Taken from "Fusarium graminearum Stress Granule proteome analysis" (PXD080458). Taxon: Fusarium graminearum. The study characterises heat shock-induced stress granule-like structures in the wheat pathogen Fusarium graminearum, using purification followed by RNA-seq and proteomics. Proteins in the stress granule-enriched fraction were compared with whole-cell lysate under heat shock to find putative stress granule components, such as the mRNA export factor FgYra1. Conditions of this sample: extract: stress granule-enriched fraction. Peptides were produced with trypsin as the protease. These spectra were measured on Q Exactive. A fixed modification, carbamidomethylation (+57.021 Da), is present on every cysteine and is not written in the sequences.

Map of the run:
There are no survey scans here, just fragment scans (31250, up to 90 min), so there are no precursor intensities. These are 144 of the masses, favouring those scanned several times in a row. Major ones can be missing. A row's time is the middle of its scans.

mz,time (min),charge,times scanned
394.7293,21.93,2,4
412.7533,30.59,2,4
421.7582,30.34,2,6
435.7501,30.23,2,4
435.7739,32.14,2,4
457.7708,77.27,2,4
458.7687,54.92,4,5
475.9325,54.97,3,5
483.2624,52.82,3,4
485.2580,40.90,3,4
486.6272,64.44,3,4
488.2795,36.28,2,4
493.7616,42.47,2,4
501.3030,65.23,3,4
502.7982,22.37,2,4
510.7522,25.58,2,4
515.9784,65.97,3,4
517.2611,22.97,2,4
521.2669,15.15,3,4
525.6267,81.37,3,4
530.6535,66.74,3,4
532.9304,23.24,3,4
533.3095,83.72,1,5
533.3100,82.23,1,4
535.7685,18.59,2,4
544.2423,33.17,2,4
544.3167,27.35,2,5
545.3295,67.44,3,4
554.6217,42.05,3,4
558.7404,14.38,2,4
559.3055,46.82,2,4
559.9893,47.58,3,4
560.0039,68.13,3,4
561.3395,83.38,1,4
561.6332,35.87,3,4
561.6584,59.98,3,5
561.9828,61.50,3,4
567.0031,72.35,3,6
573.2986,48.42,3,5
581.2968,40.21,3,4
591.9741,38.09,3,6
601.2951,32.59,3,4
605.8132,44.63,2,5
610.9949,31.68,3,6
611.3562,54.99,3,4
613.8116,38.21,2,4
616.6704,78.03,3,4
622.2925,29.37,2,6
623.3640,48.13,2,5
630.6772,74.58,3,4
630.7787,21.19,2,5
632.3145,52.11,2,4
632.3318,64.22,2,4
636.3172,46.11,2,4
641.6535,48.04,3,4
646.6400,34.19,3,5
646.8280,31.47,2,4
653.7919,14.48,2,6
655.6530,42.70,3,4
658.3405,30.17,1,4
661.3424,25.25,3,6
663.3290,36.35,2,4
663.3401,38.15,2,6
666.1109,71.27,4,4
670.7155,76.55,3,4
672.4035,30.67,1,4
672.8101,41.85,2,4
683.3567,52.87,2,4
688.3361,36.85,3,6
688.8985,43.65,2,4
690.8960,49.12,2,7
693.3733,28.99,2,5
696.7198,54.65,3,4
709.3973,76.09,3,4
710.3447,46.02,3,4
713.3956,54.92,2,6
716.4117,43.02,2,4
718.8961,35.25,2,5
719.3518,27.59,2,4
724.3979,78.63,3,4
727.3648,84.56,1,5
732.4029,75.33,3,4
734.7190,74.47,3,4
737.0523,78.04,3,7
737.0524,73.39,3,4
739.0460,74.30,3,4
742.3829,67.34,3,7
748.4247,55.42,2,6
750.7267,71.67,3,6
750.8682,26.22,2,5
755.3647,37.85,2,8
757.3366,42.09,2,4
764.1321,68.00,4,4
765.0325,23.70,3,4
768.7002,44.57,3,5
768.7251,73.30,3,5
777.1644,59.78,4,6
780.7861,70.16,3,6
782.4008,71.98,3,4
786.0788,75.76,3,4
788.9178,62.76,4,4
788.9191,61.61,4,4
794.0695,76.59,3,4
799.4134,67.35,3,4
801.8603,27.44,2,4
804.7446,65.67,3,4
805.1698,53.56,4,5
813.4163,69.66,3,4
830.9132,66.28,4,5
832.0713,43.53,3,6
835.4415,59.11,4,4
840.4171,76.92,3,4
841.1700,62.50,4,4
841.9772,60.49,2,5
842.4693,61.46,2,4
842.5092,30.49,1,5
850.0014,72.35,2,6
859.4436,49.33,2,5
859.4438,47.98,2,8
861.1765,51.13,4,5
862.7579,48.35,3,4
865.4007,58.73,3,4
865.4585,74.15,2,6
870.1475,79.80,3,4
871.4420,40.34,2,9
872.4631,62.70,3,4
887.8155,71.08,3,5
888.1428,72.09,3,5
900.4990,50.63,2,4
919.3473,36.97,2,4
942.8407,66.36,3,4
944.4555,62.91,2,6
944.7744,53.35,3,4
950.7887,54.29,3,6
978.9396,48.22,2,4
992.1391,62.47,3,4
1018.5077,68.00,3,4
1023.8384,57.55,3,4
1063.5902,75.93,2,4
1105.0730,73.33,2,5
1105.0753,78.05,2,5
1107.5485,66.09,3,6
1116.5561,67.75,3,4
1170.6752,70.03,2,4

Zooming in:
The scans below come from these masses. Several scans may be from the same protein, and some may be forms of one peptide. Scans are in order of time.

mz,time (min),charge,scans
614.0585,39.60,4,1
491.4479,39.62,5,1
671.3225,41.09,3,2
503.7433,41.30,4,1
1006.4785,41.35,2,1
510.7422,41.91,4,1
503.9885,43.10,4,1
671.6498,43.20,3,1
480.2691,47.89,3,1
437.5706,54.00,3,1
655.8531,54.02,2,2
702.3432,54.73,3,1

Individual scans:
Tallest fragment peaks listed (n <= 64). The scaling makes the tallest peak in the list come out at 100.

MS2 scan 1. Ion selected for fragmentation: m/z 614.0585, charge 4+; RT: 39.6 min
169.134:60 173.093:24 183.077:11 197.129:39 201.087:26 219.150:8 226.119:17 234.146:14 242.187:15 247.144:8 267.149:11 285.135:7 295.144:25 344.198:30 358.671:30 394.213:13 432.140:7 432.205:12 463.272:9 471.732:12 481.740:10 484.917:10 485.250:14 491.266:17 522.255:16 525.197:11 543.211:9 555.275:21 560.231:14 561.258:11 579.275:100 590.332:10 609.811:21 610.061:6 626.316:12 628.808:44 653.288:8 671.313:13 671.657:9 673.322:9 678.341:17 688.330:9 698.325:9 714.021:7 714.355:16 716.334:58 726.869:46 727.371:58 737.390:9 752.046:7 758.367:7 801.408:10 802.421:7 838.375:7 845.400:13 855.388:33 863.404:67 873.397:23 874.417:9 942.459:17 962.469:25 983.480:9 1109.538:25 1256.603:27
Explained peaks: 169.134 (internal PV-CO) | 173.093 (a2+) | 183.077 (b2-H2O+) | 197.129 (internal PV) | 201.087 (b2+) | 219.150 (internal VF-CO) | 234.146 (y2+) | 242.187 (internal LK) | 247.144 (internal VF) | 267.149 (internal FF-CO) | 285.135 (internal FH) | 295.144 (internal FF) | 344.198 (internal PVF) | 358.671 (y8++) | 394.213 (internal VFF) | 432.140 (internal SDND) | 432.205 (y9++) | 481.740 (y10++) | 484.917 (y14+++) | 485.250 (y14+++ M+1) | 491.266 (internal PVFF) | 522.255 (y6+) | 555.275 (y11++) | 579.275 (y7+) | 590.332 (internal PVFFV) | 626.316 (b6-H2O+) | 628.808 (y12++) | 678.341 (y13++) | 698.325 (y8-H2O+) | 714.021 (y20+++) | 714.355 (y20+++ M+1) | 716.334 (y8+) | 726.869 (y14++) | 727.371 (y14++ M+1) | 758.367 (b7+) | 845.400 (y9-H2O+) | 855.388 (b8-H2O+) | 863.404 (y9+) | 873.397 (b8+) | 962.469 (y10+) | 983.480 (b9-H2O+) | 1109.538 (y11+) | 1256.603 (y12+)
Sequences that fit: {"EALKSDNDKPVFFVFHGGSGSSK": "very high, 99%"}
From: Fructose-bisphosphate aldolase (FUG_LOCUS55383, A0A2H3FZY5, Gibberella zeae)

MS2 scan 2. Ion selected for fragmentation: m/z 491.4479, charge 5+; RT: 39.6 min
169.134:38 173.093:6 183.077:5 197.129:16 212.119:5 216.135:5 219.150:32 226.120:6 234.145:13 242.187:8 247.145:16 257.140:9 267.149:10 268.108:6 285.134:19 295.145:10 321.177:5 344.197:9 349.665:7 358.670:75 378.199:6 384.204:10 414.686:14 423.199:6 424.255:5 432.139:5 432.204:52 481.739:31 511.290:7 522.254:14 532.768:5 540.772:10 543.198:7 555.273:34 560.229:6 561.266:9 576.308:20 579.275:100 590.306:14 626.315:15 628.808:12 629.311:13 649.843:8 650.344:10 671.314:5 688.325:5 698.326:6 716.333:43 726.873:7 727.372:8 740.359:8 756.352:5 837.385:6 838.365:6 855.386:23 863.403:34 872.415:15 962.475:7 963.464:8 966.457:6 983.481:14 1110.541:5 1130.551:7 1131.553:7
Same neutral mass as scan 1, at another charge and at about the same time. The peaks in common include scan 1's y8++, y9+, y9++, y10+, y10++, y11++, y12++ and y14++.
Explained peaks: 169.134 (internal PV-CO) | 173.093 (a2+) | 183.077 (b2-H2O+) | 197.129 (internal PV) | 216.135 (y2-H2O+) | 219.150 (internal VF-CO) | 234.145 (y2+) | 242.187 (internal LK) | 247.145 (internal VF) | 257.140 (internal FH-CO) | 267.149 (internal FF-CO) | 285.134 (internal FH) | 295.145 (internal FF) | 321.177 (y3+) | 344.197 (internal PVF) | 349.665 (y8-H2O++) | 358.670 (y8++) | 378.199 (y4+) | 384.204 (internal VFH) | 423.199 (y9-H2O++) | 424.255 (b4-H2O+) | 432.139 (internal SDND) | 432.204 (y9++) | 481.739 (y10++) | 511.290 (b5-H2O+) | 522.254 (y6+) | 540.772 (b10-H2O++) | 555.273 (y11++) | 561.266 (y7-H2O+) | 579.275 (y7+) | 590.306 (b11-H2O++) | 626.315 (b6-H2O+) | 628.808 (y12++) | 629.311 (y12++ M+1) | 698.326 (y8-H2O+) | 716.333 (y8+) | 726.873 (y14++) | 727.372 (y14++ M+1) | 740.359 (b7-H2O+) | 855.386 (b8-H2O+) | 863.403 (y9+) | 962.475 (y10+) | 983.481 (b9-H2O+) | 1110.541 (b21++)
Sequences that fit: {"EALKSDNDKPVFFVFHGGSGSSK": "very high, 99%"}
From: Fructose-bisphosphate aldolase (FUG_LOCUS55383, A0A2H3FZY5, Gibberella zeae)

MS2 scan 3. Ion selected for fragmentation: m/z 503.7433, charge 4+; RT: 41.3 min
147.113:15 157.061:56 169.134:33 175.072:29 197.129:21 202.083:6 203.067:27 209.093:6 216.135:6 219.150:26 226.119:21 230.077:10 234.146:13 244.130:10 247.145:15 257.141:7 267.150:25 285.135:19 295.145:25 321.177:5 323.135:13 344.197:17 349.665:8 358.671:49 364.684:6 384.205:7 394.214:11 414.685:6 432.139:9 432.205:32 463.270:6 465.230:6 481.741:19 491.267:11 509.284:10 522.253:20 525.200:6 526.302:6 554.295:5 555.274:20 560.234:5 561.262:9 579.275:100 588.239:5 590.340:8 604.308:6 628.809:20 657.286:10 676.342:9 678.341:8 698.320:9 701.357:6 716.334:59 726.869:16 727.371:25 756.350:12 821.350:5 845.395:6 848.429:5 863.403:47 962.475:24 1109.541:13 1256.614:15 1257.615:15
Compared with scan 2, this peptide measures about 441.26 Da lighter. The peaks in common include scan 2's y8++, y9+, y9++, y10+, y10++, y11++, y12++ and y14++.
Explained peaks: 147.113 (y1+) | 169.134 (internal PV-CO) | 175.072 (a2+) | 197.129 (internal PV) | 202.083 (internal GGS) | 203.067 (b2+) | 216.135 (y2-H2O+) | 219.150 (internal VF-CO) | 230.077 (internal DN) | 234.146 (y2+) | 244.130 (internal DK) | 247.145 (internal VF) | 257.141 (internal FH-CO) | 267.150 (internal FF-CO) | 285.135 (internal FH) | 295.145 (internal FF) | 321.177 (y3+) | 344.197 (internal PVF) | 349.665 (y8-H2O++) | 358.671 (y8++) | 384.205 (internal VFH) | 394.214 (internal VFF) | 432.139 (b4+) | 432.205 (y9++) | 465.230 (y5+) | 481.741 (y10++) | 491.267 (internal PVFF) | 522.253 (y6+) | 555.274 (y11++) | 560.234 (b5+) | 561.262 (y7-H2O+) | 579.275 (y7+) | 590.340 (internal PVFFV) | 628.809 (y12++) | 657.286 (b6+) | 678.341 (y13++) | 698.320 (y8-H2O+) | 716.334 (y8+) | 726.869 (y14++) | 727.371 (y14++ M+1) | 756.350 (b7+) | 845.395 (y9-H2O+) | 848.429 (y16++) | 863.403 (y9+) | 962.475 (y10+) | 1109.541 (y11+) | 1256.614 (y12+) | 1257.615 (y12+ M+1)
Sequences that fit: {"SDNDKPVFFVFHGGSGSSK": "very high, 99%"}
From: Fructose-bisphosphate aldolase (FUG_LOCUS55383, A0A2H3FZY5, Gibberella zeae)

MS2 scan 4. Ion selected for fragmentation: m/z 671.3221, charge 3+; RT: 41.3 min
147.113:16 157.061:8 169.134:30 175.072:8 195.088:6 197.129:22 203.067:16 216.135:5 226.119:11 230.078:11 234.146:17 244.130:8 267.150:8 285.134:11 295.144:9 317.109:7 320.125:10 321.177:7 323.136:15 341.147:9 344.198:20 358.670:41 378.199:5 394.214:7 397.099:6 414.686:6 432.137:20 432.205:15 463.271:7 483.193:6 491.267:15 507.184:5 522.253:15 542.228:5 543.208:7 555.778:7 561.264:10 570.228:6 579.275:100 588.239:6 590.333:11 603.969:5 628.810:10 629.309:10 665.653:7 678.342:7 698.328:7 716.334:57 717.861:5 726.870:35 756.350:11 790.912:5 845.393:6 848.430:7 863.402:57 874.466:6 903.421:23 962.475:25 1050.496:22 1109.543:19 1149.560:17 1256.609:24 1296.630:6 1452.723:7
Same neutral mass as scan 3, at another charge and at about the same time. The peaks in common include that scan's y9++, y10+, y11+, y12+, y12++, y13++, y14++ and y16++.
Explained peaks: 147.113 (y1+) | 169.134 (internal PV-CO) | 175.072 (a2+) | 195.088 (internal HG) | 197.129 (internal PV) | 203.067 (b2+) | 216.135 (y2-H2O+) | 230.078 (internal DN) | 234.146 (y2+) | 244.130 (internal DK) | 267.150 (internal FF-CO) | 285.134 (internal FH) | 295.144 (internal FF) | 317.109 (b3+) | 321.177 (y3+) | 344.198 (internal PVF) | 358.670 (y8++) | 378.199 (y4+) | 394.214 (internal VFF) | 432.137 (b4+) | 432.205 (y9++) | 491.267 (internal PVFF) | 522.253 (y6+) | 542.228 (b5-H2O+) | 543.208 (b5-NH3+) | 561.264 (y7-H2O+) | 579.275 (y7+) | 590.333 (internal PVFFV) | 603.969 (y17+++) | 628.810 (y12++) | 629.309 (y12++ M+1) | 665.653 (prec-NH3+++) | 678.342 (y13++) | 698.328 (y8-H2O+) | 716.334 (y8+) | 717.861 (y14-H2O++) | 726.870 (y14++) | 756.350 (b7+) | 790.912 (y15++) | 845.393 (y9-H2O+) | 848.430 (y16++) | 863.402 (y9+) | 903.421 (b8+) | 962.475 (y10+) | 1050.496 (b9+) | 1109.543 (y11+) | 1149.560 (b10+) | 1256.609 (y12+) | 1296.630 (b11+) | 1452.723 (y14+)
Sequences that fit: {"SDNDKPVFFVFHGGSGSSK": "very high, 99%"}
From: Fructose-bisphosphate aldolase (FUG_LOCUS55383, A0A2H3FZY5, Gibberella zeae)

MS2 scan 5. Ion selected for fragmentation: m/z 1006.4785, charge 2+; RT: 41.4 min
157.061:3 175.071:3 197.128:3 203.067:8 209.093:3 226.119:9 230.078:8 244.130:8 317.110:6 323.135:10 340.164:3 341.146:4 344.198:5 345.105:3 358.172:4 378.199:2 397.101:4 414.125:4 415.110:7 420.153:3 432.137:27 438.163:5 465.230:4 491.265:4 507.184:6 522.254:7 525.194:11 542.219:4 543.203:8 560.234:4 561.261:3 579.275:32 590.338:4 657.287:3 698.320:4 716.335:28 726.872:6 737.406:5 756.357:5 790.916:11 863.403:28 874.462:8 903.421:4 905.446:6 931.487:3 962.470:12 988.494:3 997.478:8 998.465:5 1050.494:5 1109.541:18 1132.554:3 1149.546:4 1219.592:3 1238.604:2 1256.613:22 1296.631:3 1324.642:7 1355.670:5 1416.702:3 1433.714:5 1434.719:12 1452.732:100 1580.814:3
Same neutral mass as scan 3, in a different charge state and at about the same time. Shared peaks include scan 3's y6+, y7+, y8+, y9+, y10+, y11+, y12+ and y14++.
Explained peaks: 175.071 (a2+) | 197.128 (internal PV) | 203.067 (b2+) | 230.078 (internal DN) | 244.130 (internal DK) | 317.110 (b3+) | 344.198 (internal PVF) | 345.105 (internal DND) | 358.172 (internal NDK) | 378.199 (y4+) | 414.125 (b4-H2O+) | 415.110 (b4-NH3+) | 432.137 (b4+) | 465.230 (y5+) | 491.265 (internal PVFF) | 522.254 (y6+) | 542.219 (b5-H2O+) | 543.203 (b5-NH3+) | 560.234 (b5+) | 561.261 (y7-H2O+) | 579.275 (y7+) | 590.338 (internal PVFFV) | 657.287 (b6+) | 698.320 (y8-H2O+) | 716.335 (y8+) | 726.872 (y14++) | 737.406 (internal PVFFVF) | 756.357 (b7+) | 790.916 (y15++) | 863.403 (y9+) | 903.421 (b8+) | 905.446 (y17++) | 962.470 (y10+) | 997.478 (prec-H2O++) | 1050.494 (b9+) | 1109.541 (y11+) | 1149.546 (b10+) | 1238.604 (y12-H2O+) | 1256.613 (y12+) | 1296.631 (b11+) | 1355.670 (y13+) | 1434.719 (y14-H2O+) | 1452.732 (y14+) | 1580.814 (y15+)
Sequences that fit: {"SDNDKPVFFVFHGGSGSSK": "very high, 99%"}
From: Fructose-bisphosphate aldolase (FUG_LOCUS55383, A0A2H3FZY5, Gibberella zeae)

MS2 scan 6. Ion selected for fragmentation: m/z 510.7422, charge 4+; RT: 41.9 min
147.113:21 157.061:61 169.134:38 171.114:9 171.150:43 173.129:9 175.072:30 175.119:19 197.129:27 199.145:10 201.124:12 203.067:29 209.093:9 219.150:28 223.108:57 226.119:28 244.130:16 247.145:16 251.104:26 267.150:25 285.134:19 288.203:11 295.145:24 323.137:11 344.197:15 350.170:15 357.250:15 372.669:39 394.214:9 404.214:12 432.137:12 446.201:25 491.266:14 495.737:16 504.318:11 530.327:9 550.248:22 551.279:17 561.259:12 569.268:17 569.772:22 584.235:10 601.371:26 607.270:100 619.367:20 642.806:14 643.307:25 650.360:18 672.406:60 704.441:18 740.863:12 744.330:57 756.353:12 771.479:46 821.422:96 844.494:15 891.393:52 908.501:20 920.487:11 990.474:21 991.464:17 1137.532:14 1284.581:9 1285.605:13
Compared with scan 4, the neutral mass is about 28.00 Da heavier. Shared peaks include scan 4's b2+, b4+, b7+ and y1+. Moved by the same mass, divided by the ion's charge: that scan's y6+ to 550.248, y7+ to 607.270, y8+ to 744.330, y8++ to 372.669, y9+ to 891.393.
Explained peaks: 147.113 (y1+) | 175.072 (a2+) | 203.067 (b2+) | 244.130 (y2-H2O+) | 344.197 (internal PVF) | 372.669 (y8++) | 394.214 (internal VFF) | 432.137 (b4+) | 446.201 (y9++) | 491.266 (internal PVFF) | 495.737 (y10++) | 550.248 (y6+) | 569.268 (y11++) | 569.772 (y11++ M+1) | 607.270 (y7+) | 642.806 (y12++) | 740.863 (y14++) | 744.330 (y8+) | 756.353 (b7+) | 891.393 (y9+) | 990.474 (y10+) | 1137.532 (y11+)
Sequences that fit: {"SDNDKPVFFVFHGGSGSS[Formyl]K": "low, 60%", "SDNDKPVFFVFHGGS[Formyl]GSSK": "very low, 15%", "SDNDKPVFFVFHGGSGS[Formyl]SK": "very low, 15%"}
From: Fructose-bisphosphate aldolase (FUG_LOCUS55383, A0A2H3FZY5, Gibberella zeae)

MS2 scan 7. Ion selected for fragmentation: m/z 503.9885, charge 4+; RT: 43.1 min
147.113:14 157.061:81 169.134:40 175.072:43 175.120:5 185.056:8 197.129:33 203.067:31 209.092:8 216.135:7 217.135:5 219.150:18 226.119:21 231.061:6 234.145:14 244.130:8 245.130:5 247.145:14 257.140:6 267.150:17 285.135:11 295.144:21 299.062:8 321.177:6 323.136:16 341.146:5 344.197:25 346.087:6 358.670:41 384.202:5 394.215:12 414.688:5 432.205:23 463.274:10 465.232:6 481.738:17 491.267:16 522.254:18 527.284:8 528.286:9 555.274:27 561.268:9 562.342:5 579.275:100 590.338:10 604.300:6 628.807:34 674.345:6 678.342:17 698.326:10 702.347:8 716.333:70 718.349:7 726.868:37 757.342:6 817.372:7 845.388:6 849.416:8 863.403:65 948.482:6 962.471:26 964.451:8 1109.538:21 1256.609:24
Relative to scan 4, this peptide measures about 0.98 Da heavier. The peaks in common include that scan's y9+, y9++, y10+, y11+, y12+, y12++, y13++ and y14++. Shifted by that mass, divided by the ion's charge: scan 4's b7+ to 757.342, y17+++ to 604.300.
Explained peaks: 147.113 (y1+) | 169.134 (internal PV-CO) | 175.072 (a2+) | 185.056 (b2-H2O+) | 197.129 (internal PV) | 203.067 (b2+) | 216.135 (y2-H2O+) | 219.150 (internal VF-CO) | 231.061 (internal DN[Deamidated]) | 234.145 (y2+) | 244.130 (internal DK) | 247.145 (internal VF) | 257.140 (internal FH-CO) | 267.150 (internal FF-CO) | 285.135 (internal FH) | 295.144 (internal FF) | 321.177 (y3+) | 344.197 (internal PVF) | 346.087 (internal DN[Deamidated]D) | 358.670 (y8++) | 384.202 (internal VFH) | 394.215 (internal VFF) | 432.205 (y9++) | 465.232 (y5+) | 481.738 (y10++) | 491.267 (internal PVFF) | 522.254 (y6+) | 555.274 (y11++) | 561.268 (y7-H2O+) | 579.275 (y7+) | 590.338 (internal PVFFV) | 604.300 (y17+++) | 628.807 (y12++) | 678.342 (y13++) | 698.326 (y8-H2O+) | 716.333 (y8+) | 718.349 (y14-NH3++) | 726.868 (y14++) | 757.342 (b7+) | 845.388 (y9-H2O+) | 863.403 (y9+) | 962.471 (y10+) | 1109.538 (y11+) | 1256.609 (y12+)
Sequences that fit: {"SDN[Deamidated]DKPVFFVFHGGSGSSK": "high, 90%"}
From: Fructose-bisphosphate aldolase (FUG_LOCUS55383, A0A2H3FZY5, Gibberella zeae)

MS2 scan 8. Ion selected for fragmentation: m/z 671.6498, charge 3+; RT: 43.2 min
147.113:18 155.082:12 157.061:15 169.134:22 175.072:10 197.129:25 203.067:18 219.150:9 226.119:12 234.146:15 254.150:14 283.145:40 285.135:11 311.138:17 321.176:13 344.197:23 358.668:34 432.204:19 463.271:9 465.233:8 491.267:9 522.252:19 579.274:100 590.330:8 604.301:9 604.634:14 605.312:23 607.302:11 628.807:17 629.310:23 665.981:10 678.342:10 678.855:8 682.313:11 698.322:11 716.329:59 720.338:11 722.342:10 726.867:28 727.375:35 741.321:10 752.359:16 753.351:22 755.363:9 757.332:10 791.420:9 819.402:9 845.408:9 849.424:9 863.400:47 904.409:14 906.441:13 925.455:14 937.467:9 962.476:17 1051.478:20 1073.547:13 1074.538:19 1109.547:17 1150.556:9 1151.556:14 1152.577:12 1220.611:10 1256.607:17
Same neutral mass as scan 7, in a different charge state and at about the same time. Shared peaks include scan 7's y9++, y10+, y11+, y12+, y12++, y13++, y14++ and y17+++.
Explained peaks: 147.113 (y1+) | 169.134 (internal PV-CO) | 175.072 (a2+) | 197.129 (internal PV) | 203.067 (b2+) | 234.146 (y2+) | 285.135 (internal FH) | 321.176 (y3+) | 344.197 (internal PVF) | 358.668 (y8++) | 432.204 (y9++) | 465.233 (y5+) | 491.267 (internal PVFF) | 522.252 (y6+) | 579.274 (y7+) | 590.330 (internal PVFFV) | 604.301 (y17+++) | 604.634 (y17+++ M+1) | 628.807 (y12++) | 629.310 (y12++ M+1) | 665.981 (prec-NH3+++) | 678.342 (y13++) | 698.322 (y8-H2O+) | 716.329 (y8+) | 726.867 (y14++) | 727.375 (y14++ M+1) | 757.332 (b7+) | 863.400 (y9+) | 904.409 (b8+) | 962.476 (y10+) | 1051.478 (b9+) | 1109.547 (y11+) | 1150.556 (b10+) | 1256.607 (y12+)
Sequences that fit: {"SDN[Deamidated]DKPVFFVFHGGSGSSK": "high, 95%"}
From: Fructose-bisphosphate aldolase (FUG_LOCUS55383, A0A2H3FZY5, Gibberella zeae)

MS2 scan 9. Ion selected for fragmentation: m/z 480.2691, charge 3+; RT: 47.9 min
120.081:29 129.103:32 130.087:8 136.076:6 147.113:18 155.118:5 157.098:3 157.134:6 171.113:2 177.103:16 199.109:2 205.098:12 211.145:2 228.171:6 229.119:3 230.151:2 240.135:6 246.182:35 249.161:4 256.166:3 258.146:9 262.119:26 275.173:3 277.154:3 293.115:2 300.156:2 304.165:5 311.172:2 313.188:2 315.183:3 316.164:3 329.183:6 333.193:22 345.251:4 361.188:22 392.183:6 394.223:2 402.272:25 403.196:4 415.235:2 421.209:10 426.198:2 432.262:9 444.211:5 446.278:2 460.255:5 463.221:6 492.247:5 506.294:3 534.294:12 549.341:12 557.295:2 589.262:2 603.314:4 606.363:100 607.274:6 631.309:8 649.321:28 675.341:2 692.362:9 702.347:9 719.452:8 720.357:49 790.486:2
Explained peaks: 120.081 (imm(F)) | 129.103 (y1-H2O+) | 130.087 (y1-NH3+) | 136.076 (imm(Y)) | 147.113 (y1+) | 157.098 (internal GV) | 171.113 (internal IG) | 177.103 (internal GF-CO) | 205.098 (internal GF) | 228.171 (y2-H2O+) | 229.119 (internal LD) | 230.151 (a2+) | 240.135 (b2-H2O+) | 246.182 (y2+) | 249.161 (internal YL-CO) | 256.166 (internal GVV) | 258.146 (b2+) | 262.119 (internal GFG) | 275.173 (y5++) | 277.154 (internal YL) | 293.115 (internal EY) | 300.156 (internal LDA) | 304.165 (internal FGV) | 345.251 (y3+) | 361.188 (internal GFGV) | 392.183 (internal YLD) | 402.272 (y4+) | 403.196 (b3-H2O+) | 421.209 (b3+) | 463.221 (internal YLDA) | 534.294 (b4+) | 549.341 (y5+) | 606.363 (y6+) | 631.309 (b5-H2O+) | 649.321 (b5+) | 692.362 (a6+) | 702.347 (b6-H2O+) | 719.452 (y7+) | 720.357 (b6+) | 790.486 (y8+)
Sequences that fit: {"KEYLDAIGFGVVK": "very high, 99%"}
From: Fructose-bisphosphate aldolase (FUG_LOCUS55383, A0A2H3FZY5, Gibberella zeae)

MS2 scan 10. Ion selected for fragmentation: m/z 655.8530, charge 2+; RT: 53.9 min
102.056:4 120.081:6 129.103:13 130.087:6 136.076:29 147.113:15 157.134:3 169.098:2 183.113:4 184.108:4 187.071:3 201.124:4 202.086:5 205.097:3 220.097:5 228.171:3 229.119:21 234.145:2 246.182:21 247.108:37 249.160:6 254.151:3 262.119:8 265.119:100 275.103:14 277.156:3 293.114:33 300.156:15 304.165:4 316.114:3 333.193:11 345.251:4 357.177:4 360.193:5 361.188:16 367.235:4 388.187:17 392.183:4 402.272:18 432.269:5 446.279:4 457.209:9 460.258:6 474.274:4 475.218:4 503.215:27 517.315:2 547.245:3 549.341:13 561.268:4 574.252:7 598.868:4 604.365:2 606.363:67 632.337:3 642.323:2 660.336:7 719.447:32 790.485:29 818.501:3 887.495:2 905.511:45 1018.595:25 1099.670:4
Compared with scan 9, this peptide measures about 128.09 Da lighter. The peaks in common include that scan's y1+, y2+, y3+, y4+, y5+, y6+, y7+ and y8+. Shifted by that mass: that scan's b3+ to 293.114 (b2+ here).
Explained peaks: 102.056 (a1+) | 120.081 (imm(F)) | 129.103 (y1-H2O+) | 130.087 (y1-NH3+) | 136.076 (imm(Y)) | 147.113 (y1+) | 187.071 (internal DA) | 201.124 (internal LD-CO) | 205.097 (internal GF) | 228.171 (y2-H2O+) | 229.119 (internal LD) | 246.182 (y2+) | 249.160 (internal YL-CO) | 262.119 (internal GFG) | 265.119 (a2+) | 275.103 (b2-H2O+) | 277.156 (internal YL) | 293.114 (b2+) | 300.156 (internal LDA) | 304.165 (internal FGV) | 345.251 (y3+) | 357.177 (internal DAIG) | 361.188 (internal GFGV) | 388.187 (b3-H2O+) | 392.183 (internal YLD) | 402.272 (y4+) | 503.215 (b4-H2O+) | 549.341 (y5+) | 574.252 (b5-H2O+) | 606.363 (y6+) | 719.447 (y7+) | 790.485 (y8+) | 887.495 (y9-H2O+) | 905.511 (y9+) | 1018.595 (y10+)
Sequences that fit: {"EYLDAIGFGVVK": "very high, 99%"}
From: Fructose-bisphosphate aldolase (FUG_LOCUS55383, A0A2H3FZY5, Gibberella zeae)

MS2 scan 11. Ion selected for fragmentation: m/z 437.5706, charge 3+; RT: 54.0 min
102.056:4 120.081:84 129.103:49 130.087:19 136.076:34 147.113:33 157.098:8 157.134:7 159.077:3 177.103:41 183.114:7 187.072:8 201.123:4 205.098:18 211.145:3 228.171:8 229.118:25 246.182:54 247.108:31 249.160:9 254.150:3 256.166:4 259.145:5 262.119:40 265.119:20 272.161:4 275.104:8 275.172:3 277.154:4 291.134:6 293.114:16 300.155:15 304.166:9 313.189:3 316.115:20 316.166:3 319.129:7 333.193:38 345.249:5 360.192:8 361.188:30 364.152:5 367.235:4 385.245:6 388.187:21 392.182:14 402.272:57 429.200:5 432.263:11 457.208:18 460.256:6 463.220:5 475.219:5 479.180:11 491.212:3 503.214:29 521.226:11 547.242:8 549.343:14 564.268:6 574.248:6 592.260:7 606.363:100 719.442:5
The same neutral mass as scan 10, in a different charge state and at about the same time. The peaks in common include scan 10's b2+, y1+, y2+, y3+, y4+, y5+, y6+ and y7+.
Explained peaks: 102.056 (a1+) | 120.081 (imm(F)) | 129.103 (y1-H2O+) | 130.087 (y1-NH3+) | 136.076 (imm(Y)) | 147.113 (y1+) | 157.098 (internal GV) | 159.077 (internal DA-CO) | 177.103 (internal GF-CO) | 187.072 (internal DA) | 201.123 (internal LD-CO) | 205.098 (internal GF) | 228.171 (y2-H2O+) | 229.118 (internal LD) | 246.182 (y2+) | 249.160 (internal YL-CO) | 256.166 (internal GVV) | 262.119 (internal GFG) | 265.119 (a2+) | 275.104 (b2-H2O+) | 275.172 (y5++) | 277.154 (internal YL) | 293.114 (b2+) | 300.155 (internal LDA) | 304.166 (internal FGV) | 345.249 (y3+) | 361.188 (internal GFGV) | 385.245 (y4-NH3+) | 388.187 (b3-H2O+) | 392.182 (internal YLD) | 402.272 (y4+) | 463.220 (internal YLDA) | 503.214 (b4-H2O+) | 521.226 (b4+) | 549.343 (y5+) | 564.268 (a5+) | 574.248 (b5-H2O+) | 592.260 (b5+) | 606.363 (y6+) | 719.442 (y7+)
Sequences that fit: {"EYLDAIGFGVVK": "very high, 99%"}
From: Fructose-bisphosphate aldolase (FUG_LOCUS55383, A0A2H3FZY5, Gibberella zeae)

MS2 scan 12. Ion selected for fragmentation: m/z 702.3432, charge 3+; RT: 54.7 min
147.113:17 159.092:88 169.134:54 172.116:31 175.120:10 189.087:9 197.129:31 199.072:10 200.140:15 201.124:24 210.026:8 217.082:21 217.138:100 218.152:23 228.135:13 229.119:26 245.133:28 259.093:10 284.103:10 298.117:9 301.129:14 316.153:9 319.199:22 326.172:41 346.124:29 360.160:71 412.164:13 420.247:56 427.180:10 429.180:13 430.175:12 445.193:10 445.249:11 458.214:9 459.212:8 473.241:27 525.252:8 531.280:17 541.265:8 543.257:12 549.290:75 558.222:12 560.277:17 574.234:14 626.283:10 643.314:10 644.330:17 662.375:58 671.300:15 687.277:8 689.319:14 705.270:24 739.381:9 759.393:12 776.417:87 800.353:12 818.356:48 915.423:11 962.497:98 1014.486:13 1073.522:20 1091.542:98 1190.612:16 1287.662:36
Explained peaks: 147.113 (y1+) | 159.092 (imm(W)) | 169.134 (internal PV-CO) | 189.087 (internal SE-CO) | 197.129 (internal PV) | 199.072 (internal SE-H2O) | 200.140 (y2-H2O+) | 201.124 (y2-NH3+) | 217.082 (internal SE) | 217.138 (a2+) | 218.152 (y2+) | 228.135 (internal NI) | 229.119 (internal ID) | 245.133 (b2+) | 259.093 (internal EE) | 301.129 (internal WN) | 316.153 (internal DLS) | 319.199 (y3+) | 326.172 (internal EPV) | 346.124 (internal SEE) | 360.160 (b3+) | 412.164 (internal EWN-H2O) | 420.247 (y4+) | 430.175 (internal EWN) | 445.193 (internal DLSE) | 445.249 (a4+) | 459.212 (internal LSEE) | 473.241 (b4+) | 531.280 (y5-H2O+) | 543.257 (internal EWNI) | 549.290 (y5+) | 560.277 (b5+) | 644.330 (y11++) | 662.375 (y6+) | 689.319 (b6+) | 739.381 (internal PVEWNI) | 759.393 (y7-NH3+) | 776.417 (y7+) | 800.353 (b7-H2O+) | 818.356 (b7+) | 915.423 (b8+) | 962.497 (y8+) | 1014.486 (b9+) | 1073.522 (y9-H2O+) | 1091.542 (y9+) | 1190.612 (y10+) | 1287.662 (y11+)
Sequences that fit: {"MIDLSEEPVEWNIETTAK": "very high, 99%"}
From: Fructose-bisphosphate aldolase (FUG_LOCUS55383, A0A2H3FZY5, Gibberella zeae)

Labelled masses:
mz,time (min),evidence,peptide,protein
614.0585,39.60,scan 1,EALKSDNDKPVFFVFHGGSGSSK,Fructose-bisphosphate aldolase (A0A2H3FZY5)
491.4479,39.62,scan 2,EALKSDNDKPVFFVFHGGSGSSK,Fructose-bisphosphate aldolase (A0A2H3FZY5)
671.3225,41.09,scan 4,SDNDKPVFFVFHGGSGSSK,Fructose-bisphosphate aldolase (A0A2H3FZY5)
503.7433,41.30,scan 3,SDNDKPVFFVFHGGSGSSK,Fructose-bisphosphate aldolase (A0A2H3FZY5)
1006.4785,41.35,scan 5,SDNDKPVFFVFHGGSGSSK,Fructose-bisphosphate aldolase (A0A2H3FZY5)
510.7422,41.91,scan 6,SDNDKPVFFVFHGGSGSS[Formyl]K (site uncertain),Fructose-bisphosphate aldolase (A0A2H3FZY5)
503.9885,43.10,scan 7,SDN[Deamidated]DKPVFFVFHGGSGSSK,Fructose-bisphosphate aldolase (A0A2H3FZY5)
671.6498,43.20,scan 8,SDN[Deamidated]DKPVFFVFHGGSGSSK,Fructose-bisphosphate aldolase (A0A2H3FZY5)
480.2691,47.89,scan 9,KEYLDAIGFGVVK,Fructose-bisphosphate aldolase (A0A2H3FZY5)
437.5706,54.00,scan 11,EYLDAIGFGVVK,Fructose-bisphosphate aldolase (A0A2H3FZY5)
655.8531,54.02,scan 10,EYLDAIGFGVVK,Fructose-bisphosphate aldolase (A0A2H3FZY5)
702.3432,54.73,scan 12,MIDLSEEPVEWNIETTAK,Fructose-bisphosphate aldolase (A0A2H3FZY5)

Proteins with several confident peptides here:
- Scans 1, 2, 3, 4, 5, 6, 7, 8, 9, 10, 11 and 12: 5 peptides of Fructose-bisphosphate aldolase (FUG_LOCUS55383, A0A2H3FZY5, Gibberella zeae). These scans cover residues 143-160 and 251-286 of its 360 residues.